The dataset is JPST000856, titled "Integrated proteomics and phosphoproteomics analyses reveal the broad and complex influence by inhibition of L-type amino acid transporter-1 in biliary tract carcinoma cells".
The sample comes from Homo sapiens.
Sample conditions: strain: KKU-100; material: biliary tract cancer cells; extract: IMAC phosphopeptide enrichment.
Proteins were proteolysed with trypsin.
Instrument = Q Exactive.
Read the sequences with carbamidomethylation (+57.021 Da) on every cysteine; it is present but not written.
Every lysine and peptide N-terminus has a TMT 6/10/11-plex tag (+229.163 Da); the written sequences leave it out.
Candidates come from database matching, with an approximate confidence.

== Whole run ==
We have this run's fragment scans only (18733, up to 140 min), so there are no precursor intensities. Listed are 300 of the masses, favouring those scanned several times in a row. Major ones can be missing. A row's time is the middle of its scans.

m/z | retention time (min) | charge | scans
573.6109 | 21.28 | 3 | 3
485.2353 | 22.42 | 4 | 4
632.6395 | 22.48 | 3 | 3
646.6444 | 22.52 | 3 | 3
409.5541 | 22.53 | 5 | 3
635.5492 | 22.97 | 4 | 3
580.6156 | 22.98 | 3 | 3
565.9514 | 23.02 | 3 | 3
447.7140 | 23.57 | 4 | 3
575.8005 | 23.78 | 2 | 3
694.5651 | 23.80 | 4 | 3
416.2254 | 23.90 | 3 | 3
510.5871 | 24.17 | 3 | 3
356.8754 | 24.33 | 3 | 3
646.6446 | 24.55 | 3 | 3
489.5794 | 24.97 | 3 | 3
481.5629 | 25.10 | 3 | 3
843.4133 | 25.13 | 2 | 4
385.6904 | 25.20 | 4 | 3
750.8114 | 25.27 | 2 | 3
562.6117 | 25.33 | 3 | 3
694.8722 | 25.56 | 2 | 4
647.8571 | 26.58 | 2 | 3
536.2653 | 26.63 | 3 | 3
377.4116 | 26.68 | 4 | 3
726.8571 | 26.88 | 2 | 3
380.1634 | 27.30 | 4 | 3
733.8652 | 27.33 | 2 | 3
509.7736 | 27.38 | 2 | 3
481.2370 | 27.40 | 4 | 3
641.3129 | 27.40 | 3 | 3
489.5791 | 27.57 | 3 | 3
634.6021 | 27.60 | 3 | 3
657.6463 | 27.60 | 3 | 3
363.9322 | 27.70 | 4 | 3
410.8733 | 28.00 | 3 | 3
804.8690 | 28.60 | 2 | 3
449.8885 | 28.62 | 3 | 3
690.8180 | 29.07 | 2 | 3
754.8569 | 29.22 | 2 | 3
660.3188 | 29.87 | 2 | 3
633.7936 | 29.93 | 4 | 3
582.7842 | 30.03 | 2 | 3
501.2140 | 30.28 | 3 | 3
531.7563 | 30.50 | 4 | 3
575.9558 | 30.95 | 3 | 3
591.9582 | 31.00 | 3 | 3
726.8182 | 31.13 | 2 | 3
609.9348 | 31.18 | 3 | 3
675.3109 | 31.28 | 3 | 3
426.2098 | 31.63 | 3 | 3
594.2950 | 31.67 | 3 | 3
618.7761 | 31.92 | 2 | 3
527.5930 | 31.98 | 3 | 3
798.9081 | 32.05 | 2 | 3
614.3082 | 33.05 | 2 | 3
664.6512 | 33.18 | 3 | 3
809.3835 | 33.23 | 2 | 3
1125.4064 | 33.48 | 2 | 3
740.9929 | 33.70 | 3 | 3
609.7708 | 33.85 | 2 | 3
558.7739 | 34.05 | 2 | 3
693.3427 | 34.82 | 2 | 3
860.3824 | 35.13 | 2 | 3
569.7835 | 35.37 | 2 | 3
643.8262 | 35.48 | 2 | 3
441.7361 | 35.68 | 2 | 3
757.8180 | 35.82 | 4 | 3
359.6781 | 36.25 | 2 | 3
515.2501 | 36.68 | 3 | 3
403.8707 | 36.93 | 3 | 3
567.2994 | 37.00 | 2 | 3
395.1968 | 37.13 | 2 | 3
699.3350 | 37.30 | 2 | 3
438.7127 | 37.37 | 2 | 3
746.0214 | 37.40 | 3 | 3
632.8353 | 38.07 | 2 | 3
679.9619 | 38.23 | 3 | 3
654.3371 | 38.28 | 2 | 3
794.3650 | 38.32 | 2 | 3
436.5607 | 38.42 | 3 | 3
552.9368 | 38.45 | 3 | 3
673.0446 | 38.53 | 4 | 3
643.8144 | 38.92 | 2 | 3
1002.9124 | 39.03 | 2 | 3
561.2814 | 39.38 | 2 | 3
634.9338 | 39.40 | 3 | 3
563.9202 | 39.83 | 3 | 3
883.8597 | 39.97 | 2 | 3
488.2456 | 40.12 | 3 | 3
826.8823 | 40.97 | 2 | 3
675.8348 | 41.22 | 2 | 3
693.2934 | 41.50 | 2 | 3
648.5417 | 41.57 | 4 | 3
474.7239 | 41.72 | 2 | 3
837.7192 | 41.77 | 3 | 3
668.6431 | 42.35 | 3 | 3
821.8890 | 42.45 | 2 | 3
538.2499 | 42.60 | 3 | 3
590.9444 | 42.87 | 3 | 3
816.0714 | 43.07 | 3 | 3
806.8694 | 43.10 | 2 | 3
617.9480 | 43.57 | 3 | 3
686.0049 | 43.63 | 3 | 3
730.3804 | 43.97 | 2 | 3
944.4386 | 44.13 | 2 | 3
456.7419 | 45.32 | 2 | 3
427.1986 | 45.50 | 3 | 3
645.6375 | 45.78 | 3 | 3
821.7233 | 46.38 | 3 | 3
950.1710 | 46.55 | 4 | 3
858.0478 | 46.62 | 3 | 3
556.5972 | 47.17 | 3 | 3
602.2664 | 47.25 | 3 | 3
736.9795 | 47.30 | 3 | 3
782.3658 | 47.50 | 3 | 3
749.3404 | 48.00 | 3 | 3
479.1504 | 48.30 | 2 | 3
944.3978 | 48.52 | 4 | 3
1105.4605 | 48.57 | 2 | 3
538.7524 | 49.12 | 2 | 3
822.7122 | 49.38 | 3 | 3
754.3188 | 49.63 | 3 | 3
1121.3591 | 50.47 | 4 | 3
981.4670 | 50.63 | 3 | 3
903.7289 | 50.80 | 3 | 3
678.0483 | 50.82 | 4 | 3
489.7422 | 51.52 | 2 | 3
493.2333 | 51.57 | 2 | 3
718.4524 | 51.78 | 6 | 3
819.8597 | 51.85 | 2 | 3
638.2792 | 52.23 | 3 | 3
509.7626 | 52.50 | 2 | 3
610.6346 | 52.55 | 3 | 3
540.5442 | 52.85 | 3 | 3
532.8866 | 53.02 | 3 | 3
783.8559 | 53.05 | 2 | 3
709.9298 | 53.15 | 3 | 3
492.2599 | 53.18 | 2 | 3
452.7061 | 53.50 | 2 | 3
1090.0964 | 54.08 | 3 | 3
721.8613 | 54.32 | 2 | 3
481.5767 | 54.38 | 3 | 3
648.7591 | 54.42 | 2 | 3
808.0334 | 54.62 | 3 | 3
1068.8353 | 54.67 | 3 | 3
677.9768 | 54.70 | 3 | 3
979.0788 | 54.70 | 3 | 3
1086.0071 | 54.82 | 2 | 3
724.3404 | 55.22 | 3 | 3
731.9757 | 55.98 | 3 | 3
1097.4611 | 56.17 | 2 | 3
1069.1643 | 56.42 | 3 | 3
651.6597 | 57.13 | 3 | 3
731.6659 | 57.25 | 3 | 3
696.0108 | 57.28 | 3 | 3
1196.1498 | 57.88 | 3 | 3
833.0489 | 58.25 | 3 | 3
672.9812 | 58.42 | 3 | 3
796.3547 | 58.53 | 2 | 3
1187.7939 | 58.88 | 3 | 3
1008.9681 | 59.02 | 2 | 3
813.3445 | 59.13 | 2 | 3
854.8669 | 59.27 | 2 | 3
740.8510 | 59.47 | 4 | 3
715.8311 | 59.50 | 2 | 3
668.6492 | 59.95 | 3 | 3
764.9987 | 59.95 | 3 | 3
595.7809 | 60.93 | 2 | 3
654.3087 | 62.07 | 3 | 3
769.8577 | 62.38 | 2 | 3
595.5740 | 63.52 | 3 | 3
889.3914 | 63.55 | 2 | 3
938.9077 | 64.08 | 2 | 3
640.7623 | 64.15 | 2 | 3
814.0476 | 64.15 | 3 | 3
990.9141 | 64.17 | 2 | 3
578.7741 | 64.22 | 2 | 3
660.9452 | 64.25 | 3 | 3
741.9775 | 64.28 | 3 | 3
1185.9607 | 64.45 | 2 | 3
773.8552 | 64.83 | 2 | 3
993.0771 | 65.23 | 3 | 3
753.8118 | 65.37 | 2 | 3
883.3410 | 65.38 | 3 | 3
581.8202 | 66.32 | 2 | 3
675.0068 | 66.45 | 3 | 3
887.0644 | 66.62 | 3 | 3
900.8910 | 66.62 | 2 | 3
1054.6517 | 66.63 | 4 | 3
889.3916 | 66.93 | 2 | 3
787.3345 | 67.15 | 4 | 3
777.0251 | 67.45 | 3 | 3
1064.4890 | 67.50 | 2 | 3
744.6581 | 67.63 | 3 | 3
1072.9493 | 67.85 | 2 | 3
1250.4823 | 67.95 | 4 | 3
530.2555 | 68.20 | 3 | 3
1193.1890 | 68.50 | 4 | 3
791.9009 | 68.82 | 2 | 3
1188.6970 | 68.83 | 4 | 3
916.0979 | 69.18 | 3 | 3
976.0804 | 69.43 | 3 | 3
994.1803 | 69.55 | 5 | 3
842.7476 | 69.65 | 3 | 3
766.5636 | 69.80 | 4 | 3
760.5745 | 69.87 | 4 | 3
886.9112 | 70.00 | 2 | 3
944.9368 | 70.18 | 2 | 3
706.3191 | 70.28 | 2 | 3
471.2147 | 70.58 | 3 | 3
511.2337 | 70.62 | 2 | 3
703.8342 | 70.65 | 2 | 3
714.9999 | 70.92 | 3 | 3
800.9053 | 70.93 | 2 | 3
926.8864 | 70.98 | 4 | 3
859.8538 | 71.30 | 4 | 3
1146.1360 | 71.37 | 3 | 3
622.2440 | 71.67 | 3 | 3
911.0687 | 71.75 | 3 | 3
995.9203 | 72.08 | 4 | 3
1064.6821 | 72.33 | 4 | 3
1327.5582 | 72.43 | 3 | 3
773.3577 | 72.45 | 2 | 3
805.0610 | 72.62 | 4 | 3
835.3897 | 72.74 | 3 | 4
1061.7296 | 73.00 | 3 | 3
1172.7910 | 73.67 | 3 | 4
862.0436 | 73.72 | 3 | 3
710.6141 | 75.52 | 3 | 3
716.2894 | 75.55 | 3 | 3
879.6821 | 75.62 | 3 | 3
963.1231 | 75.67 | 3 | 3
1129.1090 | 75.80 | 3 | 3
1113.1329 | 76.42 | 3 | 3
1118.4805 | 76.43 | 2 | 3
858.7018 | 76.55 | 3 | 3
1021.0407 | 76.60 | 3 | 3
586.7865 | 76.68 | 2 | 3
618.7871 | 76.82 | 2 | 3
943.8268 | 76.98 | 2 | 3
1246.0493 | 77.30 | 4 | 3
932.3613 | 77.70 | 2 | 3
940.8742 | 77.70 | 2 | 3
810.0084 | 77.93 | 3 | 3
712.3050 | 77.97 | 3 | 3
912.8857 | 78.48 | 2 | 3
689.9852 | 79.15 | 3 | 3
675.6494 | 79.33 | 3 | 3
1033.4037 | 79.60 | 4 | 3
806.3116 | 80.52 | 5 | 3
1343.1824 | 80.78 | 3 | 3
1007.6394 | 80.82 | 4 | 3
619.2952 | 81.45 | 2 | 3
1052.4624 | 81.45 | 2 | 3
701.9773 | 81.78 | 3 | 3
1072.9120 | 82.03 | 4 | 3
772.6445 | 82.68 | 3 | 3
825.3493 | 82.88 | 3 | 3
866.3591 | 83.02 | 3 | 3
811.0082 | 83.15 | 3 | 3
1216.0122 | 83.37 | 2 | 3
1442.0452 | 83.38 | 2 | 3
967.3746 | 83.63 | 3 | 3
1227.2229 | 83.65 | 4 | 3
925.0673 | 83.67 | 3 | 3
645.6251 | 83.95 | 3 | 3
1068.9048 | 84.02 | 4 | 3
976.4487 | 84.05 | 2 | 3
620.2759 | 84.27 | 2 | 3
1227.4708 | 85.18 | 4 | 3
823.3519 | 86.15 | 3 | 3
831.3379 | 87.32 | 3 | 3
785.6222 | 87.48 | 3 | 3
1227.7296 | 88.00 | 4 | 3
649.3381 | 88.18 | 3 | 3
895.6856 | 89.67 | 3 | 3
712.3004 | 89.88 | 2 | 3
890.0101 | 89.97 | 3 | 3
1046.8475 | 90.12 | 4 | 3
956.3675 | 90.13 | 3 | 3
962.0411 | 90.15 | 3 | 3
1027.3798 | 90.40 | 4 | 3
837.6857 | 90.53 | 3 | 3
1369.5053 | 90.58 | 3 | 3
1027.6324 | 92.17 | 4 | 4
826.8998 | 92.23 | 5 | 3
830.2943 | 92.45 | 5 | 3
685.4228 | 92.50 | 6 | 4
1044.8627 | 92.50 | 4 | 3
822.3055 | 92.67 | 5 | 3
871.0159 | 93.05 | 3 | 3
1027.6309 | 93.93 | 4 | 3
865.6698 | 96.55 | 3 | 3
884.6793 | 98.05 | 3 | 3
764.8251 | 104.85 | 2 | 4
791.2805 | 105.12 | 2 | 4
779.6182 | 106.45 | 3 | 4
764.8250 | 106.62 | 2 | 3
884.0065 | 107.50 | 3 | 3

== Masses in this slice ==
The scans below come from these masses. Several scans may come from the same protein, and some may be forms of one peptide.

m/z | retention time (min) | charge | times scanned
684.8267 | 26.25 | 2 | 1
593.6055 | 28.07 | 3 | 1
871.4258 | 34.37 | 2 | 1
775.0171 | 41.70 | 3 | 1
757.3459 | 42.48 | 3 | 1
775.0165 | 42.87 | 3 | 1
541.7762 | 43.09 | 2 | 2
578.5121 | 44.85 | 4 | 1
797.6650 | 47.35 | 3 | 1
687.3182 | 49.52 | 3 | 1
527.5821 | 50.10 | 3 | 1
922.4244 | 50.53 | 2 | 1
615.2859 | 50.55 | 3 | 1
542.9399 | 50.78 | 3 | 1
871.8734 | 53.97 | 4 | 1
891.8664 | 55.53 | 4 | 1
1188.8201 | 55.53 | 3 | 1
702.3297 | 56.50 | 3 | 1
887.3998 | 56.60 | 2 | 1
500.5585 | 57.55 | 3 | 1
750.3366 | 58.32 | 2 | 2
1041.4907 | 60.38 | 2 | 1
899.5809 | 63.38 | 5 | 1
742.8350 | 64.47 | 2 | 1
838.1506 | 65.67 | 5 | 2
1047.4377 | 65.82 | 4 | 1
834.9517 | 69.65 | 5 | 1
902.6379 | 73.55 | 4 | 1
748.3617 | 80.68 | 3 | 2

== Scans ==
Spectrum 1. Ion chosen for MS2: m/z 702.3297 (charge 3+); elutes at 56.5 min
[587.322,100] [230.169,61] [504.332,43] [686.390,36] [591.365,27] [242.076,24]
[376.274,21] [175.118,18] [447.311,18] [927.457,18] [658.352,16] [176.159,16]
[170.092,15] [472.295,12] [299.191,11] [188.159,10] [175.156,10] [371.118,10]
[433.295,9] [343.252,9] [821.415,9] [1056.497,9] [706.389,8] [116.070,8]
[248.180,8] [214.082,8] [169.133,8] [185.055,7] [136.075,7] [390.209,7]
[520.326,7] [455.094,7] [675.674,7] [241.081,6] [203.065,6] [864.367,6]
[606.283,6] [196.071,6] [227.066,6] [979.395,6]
Peaks accounted for: y1 (175.118); y3 (390.209); y5 (606.283); y7 (864.367); y8 (979.395); imm Y (136.075); tag ion (230.169)
Ranking:
1. SY[Phospho]LTPVRDEESESQR, 35%
2. SYLT[Phospho]PVRDEESESQR, 30%
3. S[Phospho]YLTPVRDEESESQR, 25%
The fragments leave the site open.
Protein: Protein phosphatase 1 regulatory subunit 12A (PPP1R12A, O14974)

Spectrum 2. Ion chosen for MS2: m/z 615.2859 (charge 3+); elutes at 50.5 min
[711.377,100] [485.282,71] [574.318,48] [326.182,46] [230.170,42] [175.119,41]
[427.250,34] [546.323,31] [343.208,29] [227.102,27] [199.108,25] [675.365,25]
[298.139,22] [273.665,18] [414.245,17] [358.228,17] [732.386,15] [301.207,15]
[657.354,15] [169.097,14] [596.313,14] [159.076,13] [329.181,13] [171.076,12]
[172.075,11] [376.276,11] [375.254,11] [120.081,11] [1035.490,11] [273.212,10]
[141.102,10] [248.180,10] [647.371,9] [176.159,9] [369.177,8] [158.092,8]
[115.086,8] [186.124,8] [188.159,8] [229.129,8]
Peaks accounted for: y1 (175.119); y3 (343.208); y4 (414.245); y5 (485.282); y7 (711.377); b1 (301.207); b2 (358.228); y1-NH3 (158.092); y2-NH3 (229.129); y3-NH3 (326.182); y6-H2O (596.313); b3-H3PO4 (427.250); b4-H3PO4 (574.318); b5-H3PO4 (675.365); b6-H3PO4 (732.386); b9-H3PO4 (1035.490); a1 (273.212); internal AP-CO (141.102); internal TG (159.076); internal AP (169.097); internal PE-CO (199.108); internal PE (227.102); internal PEA (298.139); internal PEAA (369.177); imm F (120.081); tag ion (230.170)
Ranking:
1. AGS[Phospho]FTGTSDPEAAPAR, 95%
Protein: Centrosomal protein of 170 kDa protein B (CEP170B, Q9Y4F5)

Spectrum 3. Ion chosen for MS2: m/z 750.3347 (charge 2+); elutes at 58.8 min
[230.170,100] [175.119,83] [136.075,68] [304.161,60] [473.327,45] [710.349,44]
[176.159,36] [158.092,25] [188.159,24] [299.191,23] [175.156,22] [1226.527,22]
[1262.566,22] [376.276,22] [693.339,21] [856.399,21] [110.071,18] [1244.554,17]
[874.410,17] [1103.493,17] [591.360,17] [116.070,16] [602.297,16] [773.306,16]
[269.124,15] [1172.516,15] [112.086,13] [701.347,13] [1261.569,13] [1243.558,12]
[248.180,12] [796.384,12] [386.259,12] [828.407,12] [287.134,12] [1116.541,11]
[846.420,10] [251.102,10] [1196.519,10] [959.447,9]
Peaks accounted for: y1 (175.119); y2 (304.161); y6 (796.384); y7 (959.447); y9 (1103.493); y1-NH3 (158.092); y2-NH3 (287.134); b5-H3PO4 (693.339); b5-H2O (773.306); b6-H3PO4 (856.399); precursor-H3PO4++ (701.347); imm R-NH3 (112.086); imm Y (136.075); tag ion (230.170)
Ranking:
1. S[Phospho]GSYSYLEER, 98%
Protein: Protein phosphatase 1 regulatory subunit 12A (PPP1R12A, O14974)

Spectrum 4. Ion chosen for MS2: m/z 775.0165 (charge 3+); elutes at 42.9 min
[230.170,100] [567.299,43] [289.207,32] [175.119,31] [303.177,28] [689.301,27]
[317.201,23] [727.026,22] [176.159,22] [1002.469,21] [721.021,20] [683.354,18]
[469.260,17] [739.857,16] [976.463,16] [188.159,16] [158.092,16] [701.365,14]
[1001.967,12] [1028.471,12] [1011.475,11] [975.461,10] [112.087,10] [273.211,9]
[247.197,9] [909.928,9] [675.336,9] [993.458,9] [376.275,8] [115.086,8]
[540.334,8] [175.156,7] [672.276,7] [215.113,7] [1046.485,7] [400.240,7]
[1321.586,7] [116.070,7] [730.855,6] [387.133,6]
Peaks accounted for: y1 (175.119); y3 (303.177); y6 (689.301); y8++ (567.299); y10++ (675.336); y11++ (739.857); b1 (317.201); y1-NH3 (158.092); y2-NH3 (215.113); y6-NH3 (672.276); y11-H2O++ (730.855); b2-CH4SO (400.240); a1 (289.207); internal PCE (387.133); imm R-NH3 (112.087); tag ion (230.170)
Ranking:
1. SM[Oxidation]S[Phospho]VDETDKSPCEAGR, 85%
2. anything else, 15%
Protein: Cordon-bleu protein-like 1 (COBLL1, Q53SF7)

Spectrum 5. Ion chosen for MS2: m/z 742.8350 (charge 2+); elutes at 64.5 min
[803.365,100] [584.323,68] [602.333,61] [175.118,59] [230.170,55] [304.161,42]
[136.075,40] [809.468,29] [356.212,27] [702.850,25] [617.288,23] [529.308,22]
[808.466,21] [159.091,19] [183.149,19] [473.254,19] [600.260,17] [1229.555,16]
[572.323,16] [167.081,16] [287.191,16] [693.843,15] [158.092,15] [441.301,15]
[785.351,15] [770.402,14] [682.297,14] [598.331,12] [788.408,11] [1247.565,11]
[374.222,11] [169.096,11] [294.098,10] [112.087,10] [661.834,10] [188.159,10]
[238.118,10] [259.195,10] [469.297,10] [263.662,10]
Peaks accounted for: y1 (175.118); y2 (304.161); y5 (617.288); y6 (803.365); b1 (287.191); b4 (682.297); y1-NH3 (158.092); y5-NH3 (600.260); y6-H2O (785.351); b2-H3PO4 (356.212); b3-H3PO4 (469.297); b4-H3PO4 (584.323); b5-H3PO4 (770.402); a1 (259.195); precursor-H3PO4++ (693.843); imm R-NH3 (112.087); imm W (159.091); tag ion (230.170)
Ranking:
1. GS[Phospho]LDWPSEER, 99%
Protein: Centrosomal protein of 170 kDa protein B (CEP170B, Q9Y4F5)

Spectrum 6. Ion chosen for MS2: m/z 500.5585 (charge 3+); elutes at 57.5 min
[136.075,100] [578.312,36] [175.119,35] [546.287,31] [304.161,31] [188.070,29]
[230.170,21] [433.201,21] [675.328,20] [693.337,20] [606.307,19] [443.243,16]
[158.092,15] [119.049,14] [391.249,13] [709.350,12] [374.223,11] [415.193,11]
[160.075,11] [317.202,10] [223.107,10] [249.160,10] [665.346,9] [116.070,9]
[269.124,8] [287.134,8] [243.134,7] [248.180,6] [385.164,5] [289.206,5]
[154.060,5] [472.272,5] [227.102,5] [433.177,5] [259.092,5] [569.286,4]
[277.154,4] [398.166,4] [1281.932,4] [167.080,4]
Peaks accounted for: y1 (175.119); y2 (304.161); y3 (433.201); y4 (546.287); y5 (709.350); b1 (317.202); b2 (374.223); y1-NH3 (158.092); y2-NH3 (287.134); y3-H2O (415.193); b3-H3PO4 (443.243); b4-H3PO4 (606.307); b5-H3PO4 (693.337); a1 (289.206); internal LE (243.134); internal YL-CO (249.160); internal EE (259.092); internal YL (277.154); imm Y (136.075); tag ion (230.170)
Ranking:
1. SGS[Phospho]YSYLEER, 90%
2. SGSYS[Phospho]YLEER, 10%
The fragments leave the site open.
Protein: Protein phosphatase 1 regulatory subunit 12A (PPP1R12A, O14974)

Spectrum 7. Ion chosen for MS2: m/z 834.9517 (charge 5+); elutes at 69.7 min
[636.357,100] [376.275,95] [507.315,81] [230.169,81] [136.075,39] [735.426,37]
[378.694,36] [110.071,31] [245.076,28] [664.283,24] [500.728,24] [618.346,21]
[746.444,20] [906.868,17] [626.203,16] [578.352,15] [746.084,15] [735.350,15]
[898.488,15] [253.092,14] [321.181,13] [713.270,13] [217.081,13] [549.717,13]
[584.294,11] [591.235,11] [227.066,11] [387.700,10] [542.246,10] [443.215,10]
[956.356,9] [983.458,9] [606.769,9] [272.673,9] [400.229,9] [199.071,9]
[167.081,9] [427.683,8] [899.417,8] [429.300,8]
Peaks accounted for: y1 (376.275); y2 (507.315); y3 (636.357); y4 (735.426); y5 (898.488); b5++ (427.683); b7++ (549.717); y3-H2O (618.346); b4-H3PO4++ (321.181); b5-H3PO4++ (378.694); b6-H3PO4++ (443.215); b7-H3PO4++ (500.728); b8-H3PO4++ (591.235); b10-H3PO4++ (713.270); internal TD-H2O (199.071); internal TD (217.081); internal DE-H2O (227.066); internal DE (245.076); internal HD (253.092); internal AK (429.300); imm H (110.071); imm Y (136.075); tag ion (230.169)
Ranking:
1. GRES[Phospho]DEDT[Phospho]EDAS[Phospho]ETDLAKHDEEDYVEMK, 45%
2. GRES[Phospho]DEDT[Phospho]EDASET[Phospho]DLAKHDEEDYVEMK, 40%
3. anything else, 15%
The fragments leave the site open.
Protein: Sin3 histone deacetylase corepressor complex component SDS3 (SUDS3, Q9H7L9)

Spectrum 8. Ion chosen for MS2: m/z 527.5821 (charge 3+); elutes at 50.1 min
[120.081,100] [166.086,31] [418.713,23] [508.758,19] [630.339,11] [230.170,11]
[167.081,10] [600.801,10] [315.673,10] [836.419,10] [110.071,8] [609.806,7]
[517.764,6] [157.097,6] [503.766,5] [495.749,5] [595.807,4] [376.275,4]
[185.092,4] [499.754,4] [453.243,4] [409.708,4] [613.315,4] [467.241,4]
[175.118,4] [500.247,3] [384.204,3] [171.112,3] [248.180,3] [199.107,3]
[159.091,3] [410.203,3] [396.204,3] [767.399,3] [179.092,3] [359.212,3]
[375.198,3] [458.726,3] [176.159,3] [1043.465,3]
Peaks accounted for: y1 (166.086); b1 (359.212); b3 (630.339); b3++ (315.673); b4 (767.399); b4++ (384.204); b3-NH3 (613.315); b4-H2O++ (375.198); b5-H3PO4 (836.419); b5-H3PO4++ (418.713); b6-H3PO4++ (467.241); b7-H3PO4++ (517.764); b9-H3PO4++ (609.806); internal PS-CO (157.097); internal PS-H2O (167.081); internal PT-CO (171.112); internal PS (185.092); internal PT (199.107); imm H (110.071); imm F (120.081); tag ion (230.170)
Ranking:
1. ERDHS[Phospho]PTPSVF, 99%
Protein: Pre-mRNA 3'-end-processing factor FIP1 (FIP1L1, Q6UN15)

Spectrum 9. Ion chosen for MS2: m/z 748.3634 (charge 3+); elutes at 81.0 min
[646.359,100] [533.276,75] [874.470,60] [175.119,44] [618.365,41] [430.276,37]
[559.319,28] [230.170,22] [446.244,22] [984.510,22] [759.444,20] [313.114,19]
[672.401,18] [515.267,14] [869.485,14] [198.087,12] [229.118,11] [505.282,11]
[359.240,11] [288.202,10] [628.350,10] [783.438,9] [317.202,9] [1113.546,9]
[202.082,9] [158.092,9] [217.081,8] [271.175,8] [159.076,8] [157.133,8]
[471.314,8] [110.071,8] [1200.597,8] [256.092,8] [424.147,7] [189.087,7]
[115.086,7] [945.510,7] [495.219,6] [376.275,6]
Peaks accounted for: y1 (175.119); y2 (288.202); y3 (359.240); y4 (430.276); y5 (559.319); y6 (672.401); b1 (317.202); b2 (446.244); b3 (533.276); b4 (646.359); b5 (759.444); b6 (874.470); b7 (945.510); y1-NH3 (158.092); y2-NH3 (271.175); y7-NH3 (783.438); y8-H3PO4 (869.485); y9-H3PO4 (984.510); y10-H3PO4 (1113.546); b3-H2O (515.267); b4-H2O (628.350); a3 (505.282); a4 (618.365); internal AS (159.076); internal ES-CO (189.087); internal ES (217.081); internal ID (229.118); tag ion (230.170)
Ranking:
1. SESLIDASEDS[Phospho]QLEAAIR, 99%
Protein: UBX domain-containing protein 7 (UBXN7, O94888)

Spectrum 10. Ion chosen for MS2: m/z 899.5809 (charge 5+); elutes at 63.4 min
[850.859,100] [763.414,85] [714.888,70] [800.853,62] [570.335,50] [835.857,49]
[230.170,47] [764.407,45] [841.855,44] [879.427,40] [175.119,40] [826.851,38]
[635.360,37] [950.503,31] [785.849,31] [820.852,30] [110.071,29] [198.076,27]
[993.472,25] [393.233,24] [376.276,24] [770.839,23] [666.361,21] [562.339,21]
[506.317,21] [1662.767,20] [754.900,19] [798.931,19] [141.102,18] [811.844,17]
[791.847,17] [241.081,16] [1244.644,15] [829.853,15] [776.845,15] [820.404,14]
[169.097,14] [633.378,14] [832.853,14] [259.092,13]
Peaks accounted for: no ion series assigned
Ranking: unknown

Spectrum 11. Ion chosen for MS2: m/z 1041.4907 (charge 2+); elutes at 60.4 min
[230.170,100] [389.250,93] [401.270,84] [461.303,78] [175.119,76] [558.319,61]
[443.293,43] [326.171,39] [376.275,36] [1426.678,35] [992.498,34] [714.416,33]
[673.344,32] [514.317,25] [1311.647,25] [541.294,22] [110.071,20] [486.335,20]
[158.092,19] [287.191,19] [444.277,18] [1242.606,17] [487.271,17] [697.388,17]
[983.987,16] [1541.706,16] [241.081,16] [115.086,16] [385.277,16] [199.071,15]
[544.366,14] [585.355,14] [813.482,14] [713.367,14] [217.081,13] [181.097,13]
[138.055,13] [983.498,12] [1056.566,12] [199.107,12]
Peaks accounted for: y1 (175.119); y3 (389.250); y6 (714.416); y7 (813.482); y9 (1056.566); b1 (287.191); b2 (443.293); b3 (558.319); b4 (673.344); y1-NH3 (158.092); y6-NH3 (697.388); y12-H3PO4 (1311.647); y13-H3PO4 (1426.678); y14-H3PO4 (1541.706); b3-NH3 (541.294); precursor-H3PO4++ (992.498); internal PLD (326.171); tag ion (230.170)
Ranking:
1. GRN[Deamidated]DS[Phospho]GEENVPLDLTR, 90%
Protein: Rapamycin-insensitive companion of mTOR (RICTOR, Q6R327)

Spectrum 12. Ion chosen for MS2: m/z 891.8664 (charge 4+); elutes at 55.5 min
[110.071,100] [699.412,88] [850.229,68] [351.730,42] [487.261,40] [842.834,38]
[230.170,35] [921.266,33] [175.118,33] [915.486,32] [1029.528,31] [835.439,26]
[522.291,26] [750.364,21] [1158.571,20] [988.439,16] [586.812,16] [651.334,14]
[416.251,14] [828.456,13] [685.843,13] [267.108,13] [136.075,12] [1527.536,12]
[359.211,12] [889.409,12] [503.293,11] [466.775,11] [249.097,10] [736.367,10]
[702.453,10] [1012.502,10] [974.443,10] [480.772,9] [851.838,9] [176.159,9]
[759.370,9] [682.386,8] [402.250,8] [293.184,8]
Peaks accounted for: y1 (175.118); y4 (503.293); y6 (699.412); y7 (828.456); y8 (915.486); y9 (1029.528); y10 (1158.571); b2 (702.453); b2++ (351.730); b3++ (416.251); b4++ (480.772); y6-NH3 (682.386); y9-NH3 (1012.502); b5-H3PO4++ (522.291); b6-H3PO4++ (586.812); b7-H3PO4++ (651.334); b9-H3PO4++ (759.370); internal EH-H2O (249.097); internal EH (267.108); imm H (110.071); imm Y (136.075); tag ion (230.170)
Ranking:
1. KDEET[Phospho]EESEY[Phospho]DS[Phospho]EHENSEPVTNIR, 85%
2. KDEET[Phospho]EES[Phospho]EYDS[Phospho]EHENSEPVTNIR, 5%
The fragments leave the site open.
Protein: Pericentriolar material 1 protein (PCM1, Q15154)

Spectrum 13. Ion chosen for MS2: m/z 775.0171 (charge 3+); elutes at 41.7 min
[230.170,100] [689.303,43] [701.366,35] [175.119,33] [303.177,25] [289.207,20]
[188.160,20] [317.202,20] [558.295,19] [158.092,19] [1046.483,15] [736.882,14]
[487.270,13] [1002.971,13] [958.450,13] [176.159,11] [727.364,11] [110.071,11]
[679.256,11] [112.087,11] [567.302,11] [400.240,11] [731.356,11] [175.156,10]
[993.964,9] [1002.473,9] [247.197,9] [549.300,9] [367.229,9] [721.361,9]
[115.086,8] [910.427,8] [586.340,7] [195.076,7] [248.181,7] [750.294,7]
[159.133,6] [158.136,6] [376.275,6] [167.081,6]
Same precursor as scan 4. A modification may sit on another residue here, which would move the fragments between the two sites. Recurring here: that scan's b1, y1, y3 and y6.
Peaks accounted for: y1 (175.119); y3 (303.177); y6 (689.303); b1 (317.202); y1-NH3 (158.092); y8-H3PO4++ (558.295); b2-CH4SO (400.240); b3-CH4SO (487.270); b4-CH4SO (586.340); b5-CH4SO (701.366); b8-CH4SO (1046.483); a1 (289.207); imm R-NH3 (112.087); tag ion (230.170)
Ranking:
1. SM[Oxidation]SVDETDKS[Phospho]PCEAGR, 65%
2. SM[Oxidation]S[Phospho]VDETDKSPCEAGR, 20%
3. SM[Oxidation]SVDET[Phospho]DKSPCEAGR, 5%
The fragments leave the site open.
Protein: Cordon-bleu protein-like 1 (COBLL1, Q53SF7)

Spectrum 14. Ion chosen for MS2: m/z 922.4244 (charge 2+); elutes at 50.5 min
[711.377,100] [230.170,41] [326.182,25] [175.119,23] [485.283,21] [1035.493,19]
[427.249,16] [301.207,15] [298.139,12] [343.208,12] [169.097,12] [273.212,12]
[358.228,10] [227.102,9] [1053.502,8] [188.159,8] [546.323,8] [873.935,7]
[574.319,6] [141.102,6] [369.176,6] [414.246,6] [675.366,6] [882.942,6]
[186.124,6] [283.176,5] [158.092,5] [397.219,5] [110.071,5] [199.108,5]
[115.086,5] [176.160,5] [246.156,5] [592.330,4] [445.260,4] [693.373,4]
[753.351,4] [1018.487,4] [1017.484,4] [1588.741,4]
Peaks accounted for: y1 (175.119); y2 (246.156); y3 (343.208); y4 (414.246); y5 (485.283); y7 (711.377); b1 (301.207); b2 (358.228); b3 (445.260); b4 (592.330); b5 (693.373); y1-NH3 (158.092); y3-NH3 (326.182); y4-NH3 (397.219); y11-H3PO4 (1053.502); b3-H2O (427.249); b4-H2O (574.319); b5-H2O (675.366); b9-H3PO4 (1035.493); a1 (273.212); internal AP-CO (141.102); internal AP (169.097); internal PE-CO (199.108); internal PE (227.102); internal PEA (298.139); internal PEAA (369.176); tag ion (230.170)
Ranking:
1. AGSFTGTS[Phospho]DPEAAPAR, 50%
2. AGSFTGT[Phospho]SDPEAAPAR, 45%
The fragments leave the site open.
Protein: Centrosomal protein of 170 kDa protein B (CEP170B, Q9Y4F5)

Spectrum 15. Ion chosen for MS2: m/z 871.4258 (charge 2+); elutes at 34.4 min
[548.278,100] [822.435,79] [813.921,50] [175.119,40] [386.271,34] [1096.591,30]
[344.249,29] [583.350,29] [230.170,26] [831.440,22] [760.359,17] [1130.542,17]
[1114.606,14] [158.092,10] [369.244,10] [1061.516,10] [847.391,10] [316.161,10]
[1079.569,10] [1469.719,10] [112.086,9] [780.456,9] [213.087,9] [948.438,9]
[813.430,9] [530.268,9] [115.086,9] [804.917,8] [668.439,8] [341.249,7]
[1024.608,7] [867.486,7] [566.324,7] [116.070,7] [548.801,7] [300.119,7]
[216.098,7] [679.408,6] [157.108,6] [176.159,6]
Peaks accounted for: y1 (175.119); y5 (548.278); y7 (760.359); y8 (847.391); y9 (948.438); y10 (1061.516); b1 (386.271); y1-H2O (157.108); y1-NH3 (158.092); y3-NH3 (316.161); y5-H2O (530.268); y11-H3PO4 (1130.542); b3-H3PO4 (583.350); b8-H3PO4 (1096.591); b8-H3PO4++ (548.801); precursor-H3PO4++ (822.435); internal PD (213.087); internal SQ (216.098); internal SPD (300.119); imm R-NH3 (112.086); tag ion (230.170)
Ranking:
1. RQS[Phospho]LTSPDSQSAR, 99%
Protein: Probable E3 ubiquitin-protein ligase HERC1 (HERC1, Q15751)

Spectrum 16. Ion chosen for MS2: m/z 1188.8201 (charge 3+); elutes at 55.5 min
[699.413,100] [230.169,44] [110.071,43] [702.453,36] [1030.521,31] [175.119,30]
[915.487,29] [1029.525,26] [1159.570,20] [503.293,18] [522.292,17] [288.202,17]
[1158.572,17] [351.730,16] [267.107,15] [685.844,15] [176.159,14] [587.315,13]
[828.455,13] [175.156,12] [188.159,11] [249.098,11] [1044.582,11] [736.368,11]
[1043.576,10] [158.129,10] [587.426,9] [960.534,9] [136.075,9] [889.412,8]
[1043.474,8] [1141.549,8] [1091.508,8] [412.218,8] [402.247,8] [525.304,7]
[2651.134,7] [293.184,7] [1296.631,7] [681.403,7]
Peaks accounted for: y1 (175.119); y2 (288.202); y3 (402.247); y4 (503.293); y6 (699.413); y7 (828.455); y8 (915.487); y9 (1029.525); y10 (1158.572); b1 (587.426); b2 (702.453); b2++ (351.730); b4 (960.534); b5 (1141.549); y6-H2O (681.403); b5-H3PO4 (1043.576); b5-H3PO4++ (522.292); internal EH-H2O (249.098); internal EH (267.107); internal PVTN (412.218); internal PVTNI (525.304); imm H (110.071); imm Y (136.075); tag ion (230.169); y9 M+1 (1030.521); b5-H3PO4 M+1 (1044.582); y10 M+1 (1159.570)
Ranking:
1. KDEET[Phospho]EESEY[Phospho]DS[Phospho]EHENSEPVTNIR, 40%
2. KDEET[Phospho]EES[Phospho]EYDS[Phospho]EHENSEPVTNIR, 30%
3. KDEET[Phospho]EES[Phospho]EY[Phospho]DSEHENSEPVTNIR, 25%
The fragments leave the site open.
Protein: Pericentriolar material 1 protein (PCM1, Q15154)

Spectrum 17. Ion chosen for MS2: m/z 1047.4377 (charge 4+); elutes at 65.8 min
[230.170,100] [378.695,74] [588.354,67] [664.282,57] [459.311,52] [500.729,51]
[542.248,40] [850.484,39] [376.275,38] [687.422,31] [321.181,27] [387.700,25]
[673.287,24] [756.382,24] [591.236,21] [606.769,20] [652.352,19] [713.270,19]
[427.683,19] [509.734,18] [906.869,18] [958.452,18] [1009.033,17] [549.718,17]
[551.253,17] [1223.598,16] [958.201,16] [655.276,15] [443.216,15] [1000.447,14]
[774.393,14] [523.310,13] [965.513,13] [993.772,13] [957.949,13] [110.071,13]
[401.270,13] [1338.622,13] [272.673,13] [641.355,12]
Peaks accounted for: y1 (376.275); y2 (523.310); y3 (652.352); b5++ (427.683); b7++ (549.718); y2-CH4SO (459.311); y3-CH4SO (588.354); y4-CH4SO (687.422); b4-H3PO4 (641.355); b4-H3PO4++ (321.181); b5-H3PO4 (756.382); b5-H3PO4++ (378.695); b6-H3PO4++ (443.216); b7-H3PO4 (1000.447); b7-H3PO4++ (500.729); b8-H3PO4++ (551.253); b8-H2O++ (591.236); b10-H3PO4++ (673.287); b10-H2O++ (713.270); imm H (110.071); tag ion (230.170)
Ranking:
1. GRES[Phospho]DEDTEDAS[Phospho]ETDLAKHDEEDY[Phospho]VEM[Oxidation]K, 20%
2. GRES[Phospho]DEDTEDAS[Phospho]ET[Phospho]DLAKHDEEDYVEM[Oxidation]K, 20%
3. GRES[Phospho]DEDTEDASET[Phospho]DLAKHDEEDY[Phospho]VEM[Oxidation]K, 15%
4. GRES[Phospho]DEDT[Phospho]EDASETDLAKHDEEDY[Phospho]VEM[Oxidation]K, 10%
5. anything else, 35%
The fragments leave the site open.
Protein: Sin3 histone deacetylase corepressor complex component SDS3 (SUDS3, Q9H7L9), if the peptide is right

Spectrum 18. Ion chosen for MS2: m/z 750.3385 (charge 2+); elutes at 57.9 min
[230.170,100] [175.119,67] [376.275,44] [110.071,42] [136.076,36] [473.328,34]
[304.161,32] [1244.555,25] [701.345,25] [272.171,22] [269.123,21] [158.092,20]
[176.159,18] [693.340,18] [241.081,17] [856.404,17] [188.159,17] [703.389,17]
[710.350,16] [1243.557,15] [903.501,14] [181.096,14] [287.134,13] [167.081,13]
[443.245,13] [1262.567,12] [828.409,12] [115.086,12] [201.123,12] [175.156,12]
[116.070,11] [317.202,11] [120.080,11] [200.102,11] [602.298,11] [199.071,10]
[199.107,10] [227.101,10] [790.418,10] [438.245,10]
The same neutral mass as scan 6, in a different charge state and at about the same time. Shared peaks include scan 6's b1, y1 and y2.
Peaks accounted for: y1 (175.119); y2 (304.161); b1 (317.202); y1-NH3 (158.092); y2-NH3 (287.134); b3-H3PO4 (443.245); b5-H3PO4 (693.340); b6-H3PO4 (856.404); precursor-H3PO4++ (701.345); imm Y (136.076); tag ion (230.170)
Ranking:
1. SGS[Phospho]YSYLEER, 70%
2. SGSYS[Phospho]YLEER, 20%
The fragments leave the site open.
Protein: Protein phosphatase 1 regulatory subunit 12A (PPP1R12A, O14974)

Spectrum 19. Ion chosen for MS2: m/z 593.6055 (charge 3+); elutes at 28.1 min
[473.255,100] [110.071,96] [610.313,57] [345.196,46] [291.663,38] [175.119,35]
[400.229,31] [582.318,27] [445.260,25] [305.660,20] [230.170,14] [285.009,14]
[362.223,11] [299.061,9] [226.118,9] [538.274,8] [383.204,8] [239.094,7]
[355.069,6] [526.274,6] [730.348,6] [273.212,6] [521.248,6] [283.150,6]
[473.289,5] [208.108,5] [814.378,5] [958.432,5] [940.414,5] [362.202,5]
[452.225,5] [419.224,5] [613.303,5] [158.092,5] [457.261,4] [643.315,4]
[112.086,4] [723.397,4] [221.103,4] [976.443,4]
Peaks accounted for: y1 (175.119); y3 (400.229); b1 (345.196); b2 (473.255); b3 (610.313); b3++ (305.660); b4 (723.397); b4++ (362.202); b5++ (419.224); y1-NH3 (158.092); y3-NH3 (383.204); y6-H3PO4 (643.315); y7-H3PO4 (730.348); y9-H3PO4 (958.432); a2 (445.260); a3 (582.318); internal PQ (226.118); imm H (110.071); imm R-NH3 (112.086); tag ion (230.170)
Ranking:
1. DQHLNNSSSS[Phospho]PQR, 70%
2. DQHLNNSSS[Phospho]SPQR, 15%
3. DQHLNNSS[Phospho]SSPQR, 10%
The fragments leave the site open.
Protein: Pericentriolar material 1 protein (PCM1, Q15154)

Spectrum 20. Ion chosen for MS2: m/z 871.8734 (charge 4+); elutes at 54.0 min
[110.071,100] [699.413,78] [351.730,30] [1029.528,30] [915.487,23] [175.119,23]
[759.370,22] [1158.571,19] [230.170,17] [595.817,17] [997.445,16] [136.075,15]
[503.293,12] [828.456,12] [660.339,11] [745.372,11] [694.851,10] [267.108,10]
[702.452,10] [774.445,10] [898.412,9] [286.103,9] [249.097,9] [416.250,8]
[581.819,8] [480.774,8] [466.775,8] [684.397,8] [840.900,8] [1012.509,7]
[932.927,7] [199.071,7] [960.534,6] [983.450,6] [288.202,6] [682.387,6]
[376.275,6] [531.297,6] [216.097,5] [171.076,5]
Relative to scan 12, this peptide measures about 79.97 Da lighter. The peaks in common include scan 12's b4++, y1, y4, y6, y7, y8, y9 and y10.
Peaks accounted for: y1 (175.119); y2 (288.202); y4 (503.293); y6 (699.413); y7 (828.456); y8 (915.487); y9 (1029.528); y10 (1158.571); b2 (702.452); b2++ (351.730); b3++ (416.250); b4 (960.534); b4++ (480.774); b5++ (531.297); b6++ (595.817); b7++ (660.339); y6-NH3 (682.387); y9-NH3 (1012.509); b8-H3PO4++ (694.851); b9-H3PO4++ (759.370); b10-H3PO4++ (840.900); b11-H3PO4++ (898.412); internal TN (216.097); internal EH-H2O (249.097); internal EH (267.108); imm H (110.071); imm Y (136.075); tag ion (230.170)
Ranking:
1. KDEETEES[Phospho]EYDS[Phospho]EHENSEPVTNIR, 95%
Protein: Pericentriolar material 1 protein (PCM1, Q15154)

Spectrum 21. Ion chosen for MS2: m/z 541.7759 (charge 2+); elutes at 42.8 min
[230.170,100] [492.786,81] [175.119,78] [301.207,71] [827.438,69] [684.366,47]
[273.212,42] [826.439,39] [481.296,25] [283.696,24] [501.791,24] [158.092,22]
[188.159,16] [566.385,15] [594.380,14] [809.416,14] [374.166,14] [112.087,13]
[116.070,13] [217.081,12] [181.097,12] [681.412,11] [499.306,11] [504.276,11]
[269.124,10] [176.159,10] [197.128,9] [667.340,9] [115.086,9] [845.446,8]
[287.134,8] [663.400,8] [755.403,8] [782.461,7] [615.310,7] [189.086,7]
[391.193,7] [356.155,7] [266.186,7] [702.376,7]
Peaks accounted for: y1 (175.119); y3 (391.193); y4 (504.276); b1 (301.207); y1-NH3 (158.092); y2-NH3 (287.134); y3-NH3 (374.166); y6-H3PO4 (684.366); b3-H3PO4 (481.296); b4-H3PO4 (594.380); b5-H3PO4 (681.412); a1 (273.212); precursor-H3PO4++ (492.786); internal SE-CO (189.086); internal SE (217.081); imm R-NH3 (112.087); tag ion (230.170)
Ranking:
1. APT[Phospho]ISER, 99%
Protein: Serine/threonine-protein kinase OSR1 (OXSR1, O95747)

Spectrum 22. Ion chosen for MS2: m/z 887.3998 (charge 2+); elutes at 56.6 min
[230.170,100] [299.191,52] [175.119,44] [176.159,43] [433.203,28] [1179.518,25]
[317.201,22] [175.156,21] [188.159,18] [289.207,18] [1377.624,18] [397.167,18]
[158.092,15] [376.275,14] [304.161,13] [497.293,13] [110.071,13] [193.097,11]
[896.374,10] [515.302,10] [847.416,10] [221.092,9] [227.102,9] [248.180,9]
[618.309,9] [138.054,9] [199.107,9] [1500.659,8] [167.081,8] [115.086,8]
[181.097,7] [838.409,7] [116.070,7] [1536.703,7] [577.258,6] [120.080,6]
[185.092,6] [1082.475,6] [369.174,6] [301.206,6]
Peaks accounted for: y1 (175.119); y2 (304.161); y3 (433.203); y7 (896.374); y9 (1082.475); y10 (1179.518); y12 (1377.624); b1 (397.167); y1-NH3 (158.092); b3-H3PO4 (497.293); b3-H2O (577.258); a1 (369.174); precursor-H3PO4++ (838.409); imm F (120.080); tag ion (230.170)
Ranking:
1. S[Phospho]PTPSVFNSDEER, 99%
Protein: Pre-mRNA 3'-end-processing factor FIP1 (FIP1L1, Q6UN15)

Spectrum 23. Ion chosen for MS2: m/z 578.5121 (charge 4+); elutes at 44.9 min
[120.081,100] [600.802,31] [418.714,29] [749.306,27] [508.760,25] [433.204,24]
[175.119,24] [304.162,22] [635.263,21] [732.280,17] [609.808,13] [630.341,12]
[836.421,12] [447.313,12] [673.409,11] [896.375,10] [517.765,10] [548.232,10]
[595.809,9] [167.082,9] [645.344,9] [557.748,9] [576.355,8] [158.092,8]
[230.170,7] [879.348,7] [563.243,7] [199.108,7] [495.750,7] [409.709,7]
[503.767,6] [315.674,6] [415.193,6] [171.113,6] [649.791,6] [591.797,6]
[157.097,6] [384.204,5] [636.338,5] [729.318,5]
Relative to scan 22, this peptide measures about 537.23 Da heavier. The peaks in common include that scan's y1, y2, y3 and y7.
Peaks accounted for: y1 (175.119); y2 (304.162); y3 (433.204); y4 (548.232); y5 (635.263); y6 (749.306); y7 (896.375); b3 (630.341); b3++ (315.674); b4++ (384.204); y1-NH3 (158.092); y3-H2O (415.193); y6-NH3 (732.280); y7-NH3 (879.348); b5-H3PO4 (836.421); b5-H3PO4++ (418.714); b7-H3PO4++ (517.765); b7-H2O++ (557.748); b9-H3PO4++ (609.808); b9-H2O++ (649.791); internal PT-CO (171.113); internal PT (199.108); imm F (120.081); tag ion (230.170)
Ranking:
1. ERDHS[Phospho]PTPSVFNSDEER, 95%
Protein: Pre-mRNA 3'-end-processing factor FIP1 (FIP1L1, Q6UN15)

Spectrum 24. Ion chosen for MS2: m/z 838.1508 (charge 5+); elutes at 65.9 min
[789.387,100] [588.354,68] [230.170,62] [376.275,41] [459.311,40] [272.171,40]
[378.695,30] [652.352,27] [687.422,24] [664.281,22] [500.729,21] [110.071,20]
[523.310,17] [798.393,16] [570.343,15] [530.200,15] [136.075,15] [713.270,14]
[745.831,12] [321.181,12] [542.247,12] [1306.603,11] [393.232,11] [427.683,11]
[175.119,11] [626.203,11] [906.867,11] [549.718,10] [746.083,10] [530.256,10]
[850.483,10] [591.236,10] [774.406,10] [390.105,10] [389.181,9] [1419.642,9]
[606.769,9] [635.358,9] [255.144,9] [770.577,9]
Peaks accounted for: y1 (376.275); y2 (523.310); y3 (652.352); b5++ (427.683); b7++ (549.718); y2-CH4SO (459.311); y3-CH4SO (588.354); y4-CH4SO (687.422); b4-H3PO4++ (321.181); b5-H3PO4++ (378.695); b7-H3PO4++ (500.729); b8-H3PO4++ (591.236); b10-H3PO4++ (713.270); imm H (110.071); imm Y (136.075); tag ion (230.170)
Ranking:
1. GRES[Phospho]DEDT[Phospho]EDASETDLAKHDEEDY[Phospho]VEM[Oxidation]K, 30%
2. GRES[Phospho]DEDT[Phospho]EDAS[Phospho]ETDLAKHDEEDYVEM[Oxidation]K, 30%
3. GRES[Phospho]DEDT[Phospho]EDASET[Phospho]DLAKHDEEDYVEM[Oxidation]K, 25%
The fragments leave the site open.
Protein: Sin3 histone deacetylase corepressor complex component SDS3 (SUDS3, Q9H7L9)

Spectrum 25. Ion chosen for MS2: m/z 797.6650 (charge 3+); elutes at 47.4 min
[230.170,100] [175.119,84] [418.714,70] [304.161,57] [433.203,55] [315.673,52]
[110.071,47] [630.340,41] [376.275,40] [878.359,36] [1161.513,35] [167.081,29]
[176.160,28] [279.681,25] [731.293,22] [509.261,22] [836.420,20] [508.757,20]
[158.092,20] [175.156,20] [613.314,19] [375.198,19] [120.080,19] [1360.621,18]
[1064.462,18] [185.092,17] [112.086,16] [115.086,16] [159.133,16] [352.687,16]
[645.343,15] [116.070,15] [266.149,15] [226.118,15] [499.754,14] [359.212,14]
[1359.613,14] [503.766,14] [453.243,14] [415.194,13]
Relative to scan 23, the neutral mass is about 79.95 Da heavier. Recurring here: that scan's b3, b3++, y1, y2 and y3.
Peaks accounted for: y1 (175.119); y2 (304.161); y3 (433.203); b1 (359.212); b3 (630.340); b3++ (315.673); y1-NH3 (158.092); y3-H2O (415.194); y6-H3PO4 (731.293); y7-H3PO4 (878.359); y9-H3PO4 (1064.462); y10-H3PO4 (1161.513); y12-H3PO4 (1359.613); b3-NH3 (613.314); b4-H2O++ (375.198); b5-H3PO4 (836.420); b5-H3PO4++ (418.714); internal PS-H2O (167.081); internal PS (185.092); imm H (110.071); imm R-NH3 (112.086); imm F (120.080); tag ion (230.170); y12-H3PO4 M+1 (1360.621)
Ranking:
1. ERDHS[Phospho]PTPSVFNS[Phospho]DEER, 99%
Protein: Pre-mRNA 3'-end-processing factor FIP1 (FIP1L1, Q6UN15)

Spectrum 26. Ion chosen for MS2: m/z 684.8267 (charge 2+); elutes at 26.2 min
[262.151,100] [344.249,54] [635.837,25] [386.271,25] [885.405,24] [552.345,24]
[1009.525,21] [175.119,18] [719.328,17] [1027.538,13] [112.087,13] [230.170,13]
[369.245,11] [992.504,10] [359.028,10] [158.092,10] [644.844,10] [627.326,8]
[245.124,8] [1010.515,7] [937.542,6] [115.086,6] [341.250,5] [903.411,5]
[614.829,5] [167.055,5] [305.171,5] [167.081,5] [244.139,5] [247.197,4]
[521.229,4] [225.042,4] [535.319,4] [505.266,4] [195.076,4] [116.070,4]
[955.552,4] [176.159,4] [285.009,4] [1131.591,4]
Peaks accounted for: y1 (175.119); y2 (262.151); y5 (521.229); y7 (719.328); b1 (386.271); y1-NH3 (158.092); y2-H2O (244.139); y2-NH3 (245.124); y9-H3PO4 (885.405); b3-H3PO4 (552.345); b8-H3PO4 (1009.525); b8-H3PO4++ (505.266); precursor-H3PO4++ (635.837); imm R-NH3 (112.087); tag ion (230.170)
Ranking:
1. RPS[Phospho]PTSGDSR, 99%
Protein: RNA exonuclease 1 homolog (REXO1, Q8N1G1)

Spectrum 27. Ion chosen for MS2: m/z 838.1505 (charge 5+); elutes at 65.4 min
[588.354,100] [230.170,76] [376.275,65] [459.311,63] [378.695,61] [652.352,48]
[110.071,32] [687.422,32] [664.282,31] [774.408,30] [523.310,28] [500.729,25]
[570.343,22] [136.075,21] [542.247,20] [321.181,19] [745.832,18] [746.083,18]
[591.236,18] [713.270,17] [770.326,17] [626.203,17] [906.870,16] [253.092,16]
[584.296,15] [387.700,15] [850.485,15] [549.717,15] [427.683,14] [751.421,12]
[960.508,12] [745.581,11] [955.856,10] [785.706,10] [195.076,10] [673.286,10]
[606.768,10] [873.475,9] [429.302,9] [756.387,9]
Peaks accounted for: y1 (376.275); y2 (523.310); y3 (652.352); y4 (751.421); b5++ (427.683); b7++ (549.717); y2-CH4SO (459.311); y3-CH4SO (588.354); y4-CH4SO (687.422); y5-CH4SO (850.485); b4-H3PO4++ (321.181); b5-H3PO4 (756.387); b5-H3PO4++ (378.695); b7-H3PO4++ (500.729); b8-H3PO4++ (591.236); b10-H3PO4++ (713.270); imm H (110.071); imm Y (136.075); tag ion (230.170)
Ranking:
1. GRES[Phospho]DEDT[Phospho]EDAS[Phospho]ETDLAKHDEEDYVEM[Oxidation]K, 30%
2. GRES[Phospho]DEDT[Phospho]EDASET[Phospho]DLAKHDEEDYVEM[Oxidation]K, 25%
3. GRES[Phospho]DEDT[Phospho]EDASETDLAKHDEEDY[Phospho]VEM[Oxidation]K, 15%
4. GRES[Phospho]DEDTEDAS[Phospho]ET[Phospho]DLAKHDEEDYVEM[Oxidation]K, 5%
5. anything else, 25%
The fragments leave the site open.
Protein: Sin3 histone deacetylase corepressor complex component SDS3 (SUDS3, Q9H7L9), if the peptide is right

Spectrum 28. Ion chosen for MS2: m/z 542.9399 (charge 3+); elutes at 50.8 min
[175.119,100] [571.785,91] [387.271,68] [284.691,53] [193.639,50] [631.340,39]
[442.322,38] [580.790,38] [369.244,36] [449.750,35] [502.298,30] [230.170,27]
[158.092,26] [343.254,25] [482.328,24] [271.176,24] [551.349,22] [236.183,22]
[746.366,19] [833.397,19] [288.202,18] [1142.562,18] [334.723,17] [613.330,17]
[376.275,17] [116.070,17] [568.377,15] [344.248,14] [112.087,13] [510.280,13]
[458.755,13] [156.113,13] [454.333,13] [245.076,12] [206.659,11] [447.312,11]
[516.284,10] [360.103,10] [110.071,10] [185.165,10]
Peaks accounted for: y1 (175.119); y2 (288.202); y3 (387.271); y4 (502.298); y5 (631.340); y6 (746.366); y7 (833.397); b1++ (193.639); y1-NH3 (158.092); y2-NH3 (271.176); y5-H2O (613.330); b2-NH3 (482.328); b3-H3PO4 (568.377); b3-H3PO4++ (284.691); b6-H3PO4++ (449.750); b8-H3PO4 (1142.562); b8-H3PO4++ (571.785); precursor-H3PO4+++ (510.280); internal DE (245.076); internal DED (360.103); imm R-NH3 (112.087); tag ion (230.170)
Ranking:
1. RLS[Phospho]QSDEDVIR, 99%
Protein: WD repeat-containing protein 26 (WDR26, Q9H7D7)

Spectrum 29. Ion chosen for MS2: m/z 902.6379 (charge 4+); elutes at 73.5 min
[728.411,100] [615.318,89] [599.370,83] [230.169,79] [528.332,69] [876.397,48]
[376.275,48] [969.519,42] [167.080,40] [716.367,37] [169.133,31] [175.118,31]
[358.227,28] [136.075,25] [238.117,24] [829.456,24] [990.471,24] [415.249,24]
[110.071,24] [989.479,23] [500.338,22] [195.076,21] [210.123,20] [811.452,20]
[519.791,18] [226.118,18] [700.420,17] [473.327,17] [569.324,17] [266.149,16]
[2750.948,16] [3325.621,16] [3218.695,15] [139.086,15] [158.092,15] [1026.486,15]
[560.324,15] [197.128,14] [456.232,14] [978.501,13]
Peaks accounted for: y1 (175.118); y5 (615.318); y6 (716.367); y7 (876.397); y8 (989.479); b1 (358.227); b2 (415.249); b3 (528.332); b4 (599.370); b5 (728.411); b6 (829.456); y1-NH3 (158.092); b6-H2O (811.452); b8-H3PO4 (969.519); a3 (500.338); a5 (700.420); internal PV-CO (169.133); internal PV (197.128); internal PQ (226.118); tag ion (230.169)
Ranking:
1. QGLAETAS[Phospho]PVAVS[Phospho]LRS[Phospho]DGS[Phospho]ENLCTPQQSR, 85%
2. anything else, 15%
Protein: Pericentriolar material 1 protein (PCM1, Q15154)

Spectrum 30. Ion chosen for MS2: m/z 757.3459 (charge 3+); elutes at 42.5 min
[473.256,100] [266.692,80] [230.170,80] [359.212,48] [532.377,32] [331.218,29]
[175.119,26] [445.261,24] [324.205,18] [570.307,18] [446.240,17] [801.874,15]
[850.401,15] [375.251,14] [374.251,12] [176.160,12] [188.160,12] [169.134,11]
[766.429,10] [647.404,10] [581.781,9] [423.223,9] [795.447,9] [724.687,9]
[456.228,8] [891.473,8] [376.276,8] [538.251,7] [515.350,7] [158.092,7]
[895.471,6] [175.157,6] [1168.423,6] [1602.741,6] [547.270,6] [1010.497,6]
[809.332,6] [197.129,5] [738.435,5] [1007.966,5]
Peaks accounted for: y1 (175.119); y2 (532.377); y2++ (266.692); y3 (647.404); y3++ (324.205); y5 (891.473); y5++ (446.240); y7++ (547.270); b1 (359.212); b2 (473.256); b3 (570.307); b5 (766.429); b6 (895.471); b7 (1010.497); y1-NH3 (158.092); y2-NH3 (515.350); y8-H3PO4++ (581.781); y12-H3PO4 (1602.741); y12-H3PO4++ (801.874); y13-H3PO4++ (850.401); b2-NH3 (456.228); a1 (331.218); a2 (445.261); a5 (738.435); precursor-H3PO4+++ (724.687); internal PV-CO (169.134); internal PV (197.129); internal PPVE (423.223); internal PPVED (538.251); tag ion (230.170)
Ranking:
1. ENPPVEDS[Phospho]SDEDDKR, 90%
2. ENPPVEDSS[Phospho]DEDDKR, 5%
The fragments leave the site open.
Protein: Dolichyl-diphosphooligosaccharide--protein glycosyltransferase subunit STT3B (STT3B, Q8TCJ2)

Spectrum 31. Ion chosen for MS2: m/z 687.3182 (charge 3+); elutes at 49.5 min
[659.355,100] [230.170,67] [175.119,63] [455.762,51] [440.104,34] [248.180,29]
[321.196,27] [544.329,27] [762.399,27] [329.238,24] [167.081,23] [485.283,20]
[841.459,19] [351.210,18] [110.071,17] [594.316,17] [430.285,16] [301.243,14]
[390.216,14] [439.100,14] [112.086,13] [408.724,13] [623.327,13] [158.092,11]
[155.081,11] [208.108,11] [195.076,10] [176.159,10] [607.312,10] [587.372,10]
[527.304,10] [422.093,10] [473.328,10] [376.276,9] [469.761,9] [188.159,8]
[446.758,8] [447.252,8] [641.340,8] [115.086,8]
Peaks accounted for: y1 (175.119); y6++ (321.196); b1 (329.238); b2 (430.285); b3 (544.329); b4 (659.355); y1-NH3 (158.092); b3-NH3 (527.304); b4-H2O (641.340); b6-H3PO4 (841.459); a1 (301.243); imm R-NH3 (112.086); tag ion (230.170)
Ranking:
1. VTNDIS[Phospho]PESS[Phospho]PGVGRR, 60%
2. VTNDIS[Phospho]PES[Phospho]SPGVGRR, 25%
3. VTNDISPES[Phospho]S[Phospho]PGVGRR, 5%
The fragments leave the site open.
Protein: Pericentriolar material 1 protein (PCM1, Q15154)

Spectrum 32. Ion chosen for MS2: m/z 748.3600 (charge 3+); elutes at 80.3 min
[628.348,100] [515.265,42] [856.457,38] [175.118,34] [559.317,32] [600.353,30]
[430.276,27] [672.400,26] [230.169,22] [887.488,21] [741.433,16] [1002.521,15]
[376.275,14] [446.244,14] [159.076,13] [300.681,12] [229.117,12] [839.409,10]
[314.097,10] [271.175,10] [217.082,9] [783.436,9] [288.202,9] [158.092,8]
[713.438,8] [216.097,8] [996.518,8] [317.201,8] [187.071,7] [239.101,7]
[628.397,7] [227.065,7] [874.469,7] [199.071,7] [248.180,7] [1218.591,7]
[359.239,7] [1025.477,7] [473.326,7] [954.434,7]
The same precursor as scan 9. A modification may sit on another residue here, which would move the fragments between the two sites. Shared peaks include scan 9's b1, b2, y1, y2, y3, y4, y5 and y6.
Peaks accounted for: y1 (175.118); y2 (288.202); y3 (359.239); y4 (430.276); y5 (559.317); y6 (672.400); y8 (887.488); y9 (1002.521); y11 (1218.591); b1 (317.201); b2 (446.244); b5 (839.409); b6 (954.434); b7 (1025.477); y1-NH3 (158.092); y2-NH3 (271.175); y7-NH3 (783.436); b3-H3PO4 (515.265); b4-H3PO4 (628.348); b5-H3PO4 (741.433); b6-H3PO4 (856.457); internal AS (159.076); internal DA (187.071); internal SE-H2O (199.071); internal SQ (216.097); internal SE (217.082); internal ID (229.117); tag ion (230.169)
Ranking:
1. SES[Phospho]LIDASEDSQLEAAIR, 99%
Protein: UBX domain-containing protein 7 (UBXN7, O94888)

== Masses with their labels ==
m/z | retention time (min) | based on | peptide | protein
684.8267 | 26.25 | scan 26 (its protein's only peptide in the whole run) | RPS[Phospho]PTSGDSR | REXO1 (rests on one peptide)
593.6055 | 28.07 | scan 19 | DQHLNNSSSS[Phospho]PQR (site uncertain) | PCM1
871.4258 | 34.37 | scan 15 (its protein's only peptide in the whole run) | RQS[Phospho]LTSPDSQSAR | HERC1 (rests on one peptide)
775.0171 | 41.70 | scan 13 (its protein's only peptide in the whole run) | SM[Oxidation]SVDETDKS[Phospho]PCEAGR (site uncertain) | COBLL1 (rests on one peptide)
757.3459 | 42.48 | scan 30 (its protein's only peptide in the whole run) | ENPPVEDS[Phospho]SDEDDKR (site uncertain) | STT3B (rests on one peptide)
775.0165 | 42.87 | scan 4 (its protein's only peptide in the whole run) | SM[Oxidation]S[Phospho]VDETDKSPCEAGR | COBLL1 (rests on one peptide)
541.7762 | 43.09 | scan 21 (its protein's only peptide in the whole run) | APT[Phospho]ISER | OXSR1 (rests on one peptide)
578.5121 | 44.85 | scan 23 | ERDHS[Phospho]PTPSVFNSDEER | FIP1L1
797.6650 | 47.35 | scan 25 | ERDHS[Phospho]PTPSVFNS[Phospho]DEER | FIP1L1
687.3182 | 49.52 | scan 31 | VTNDIS[Phospho]PESS[Phospho]PGVGRR (site uncertain) | PCM1
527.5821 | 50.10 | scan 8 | ERDHS[Phospho]PTPSVF | FIP1L1
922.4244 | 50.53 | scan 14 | AGSFTGTS[Phospho]DPEAAPAR (site uncertain) | CEP170B
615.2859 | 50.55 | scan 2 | AGS[Phospho]FTGTSDPEAAPAR | CEP170B
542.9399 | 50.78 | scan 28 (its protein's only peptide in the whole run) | RLS[Phospho]QSDEDVIR | WDR26 (rests on one peptide)
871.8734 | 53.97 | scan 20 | KDEETEES[Phospho]EYDS[Phospho]EHENSEPVTNIR | PCM1
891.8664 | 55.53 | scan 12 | KDEET[Phospho]EESEY[Phospho]DS[Phospho]EHENSEPVTNIR (site uncertain) | PCM1
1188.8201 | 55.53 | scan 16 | KDEET[Phospho]EESEY[Phospho]DS[Phospho]EHENSEPVTNIR (site uncertain) | PCM1
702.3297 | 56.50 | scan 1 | SY[Phospho]LTPVRDEESESQR (site uncertain) | PPP1R12A
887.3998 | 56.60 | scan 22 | S[Phospho]PTPSVFNSDEER | FIP1L1
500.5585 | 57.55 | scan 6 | SGS[Phospho]YSYLEER (site uncertain) | PPP1R12A
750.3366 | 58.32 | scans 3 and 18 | S[Phospho]GSYSYLEER | PPP1R12A
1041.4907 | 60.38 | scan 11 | GRN[Deamidated]DS[Phospho]GEENVPLDLTR | RICTOR
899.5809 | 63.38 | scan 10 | unlabelled | -
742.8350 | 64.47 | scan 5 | GS[Phospho]LDWPSEER | CEP170B
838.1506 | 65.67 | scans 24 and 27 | GRES[Phospho]DEDT[Phospho]EDASETDLAKHDEEDY[Phospho]VEM[Oxidation]K (site uncertain) | SUDS3
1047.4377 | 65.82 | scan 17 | GRES[Phospho]DEDTEDAS[Phospho]ETDLAKHDEEDY[Phospho]VEM[Oxidation]K (only a guess) | SUDS3, if the peptide is right
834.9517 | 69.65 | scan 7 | GRES[Phospho]DEDT[Phospho]EDAS[Phospho]ETDLAKHDEEDYVEMK (site uncertain) | SUDS3
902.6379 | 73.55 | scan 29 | QGLAETAS[Phospho]PVAVS[Phospho]LRS[Phospho]DGS[Phospho]ENLCTPQQSR | PCM1
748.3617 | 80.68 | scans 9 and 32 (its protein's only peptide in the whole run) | SES[Phospho]LIDASEDSQLEAAIR | UBXN7 (rests on one peptide)

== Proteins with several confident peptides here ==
- Scans 1, 3, 6 and 18: 2 peptides of Protein phosphatase 1 regulatory subunit 12A (PPP1R12A, O14974). These scans cover residues 668-682 and 908-917 of its 1030 residues.
- Scans 2, 5 and 14: 2 peptides of Centrosomal protein of 170 kDa protein B (CEP170B, Q9Y4F5). These scans cover residues 1039-1048 and 1177-1192 of its 1589 residues.
- Scans 8, 22, 23 and 25: 3 peptides of Pre-mRNA 3'-end-processing factor FIP1 (FIP1L1, Q6UN15). These scans cover residues 488-504 of its 594 residues.
- Scans 12, 16, 19, 20, 29 and 31: 4 peptides of Pericentriolar material 1 protein (PCM1, Q15154). These scans cover residues 60-75, 422-434, 526-549 and 854-882 of its 2024 residues.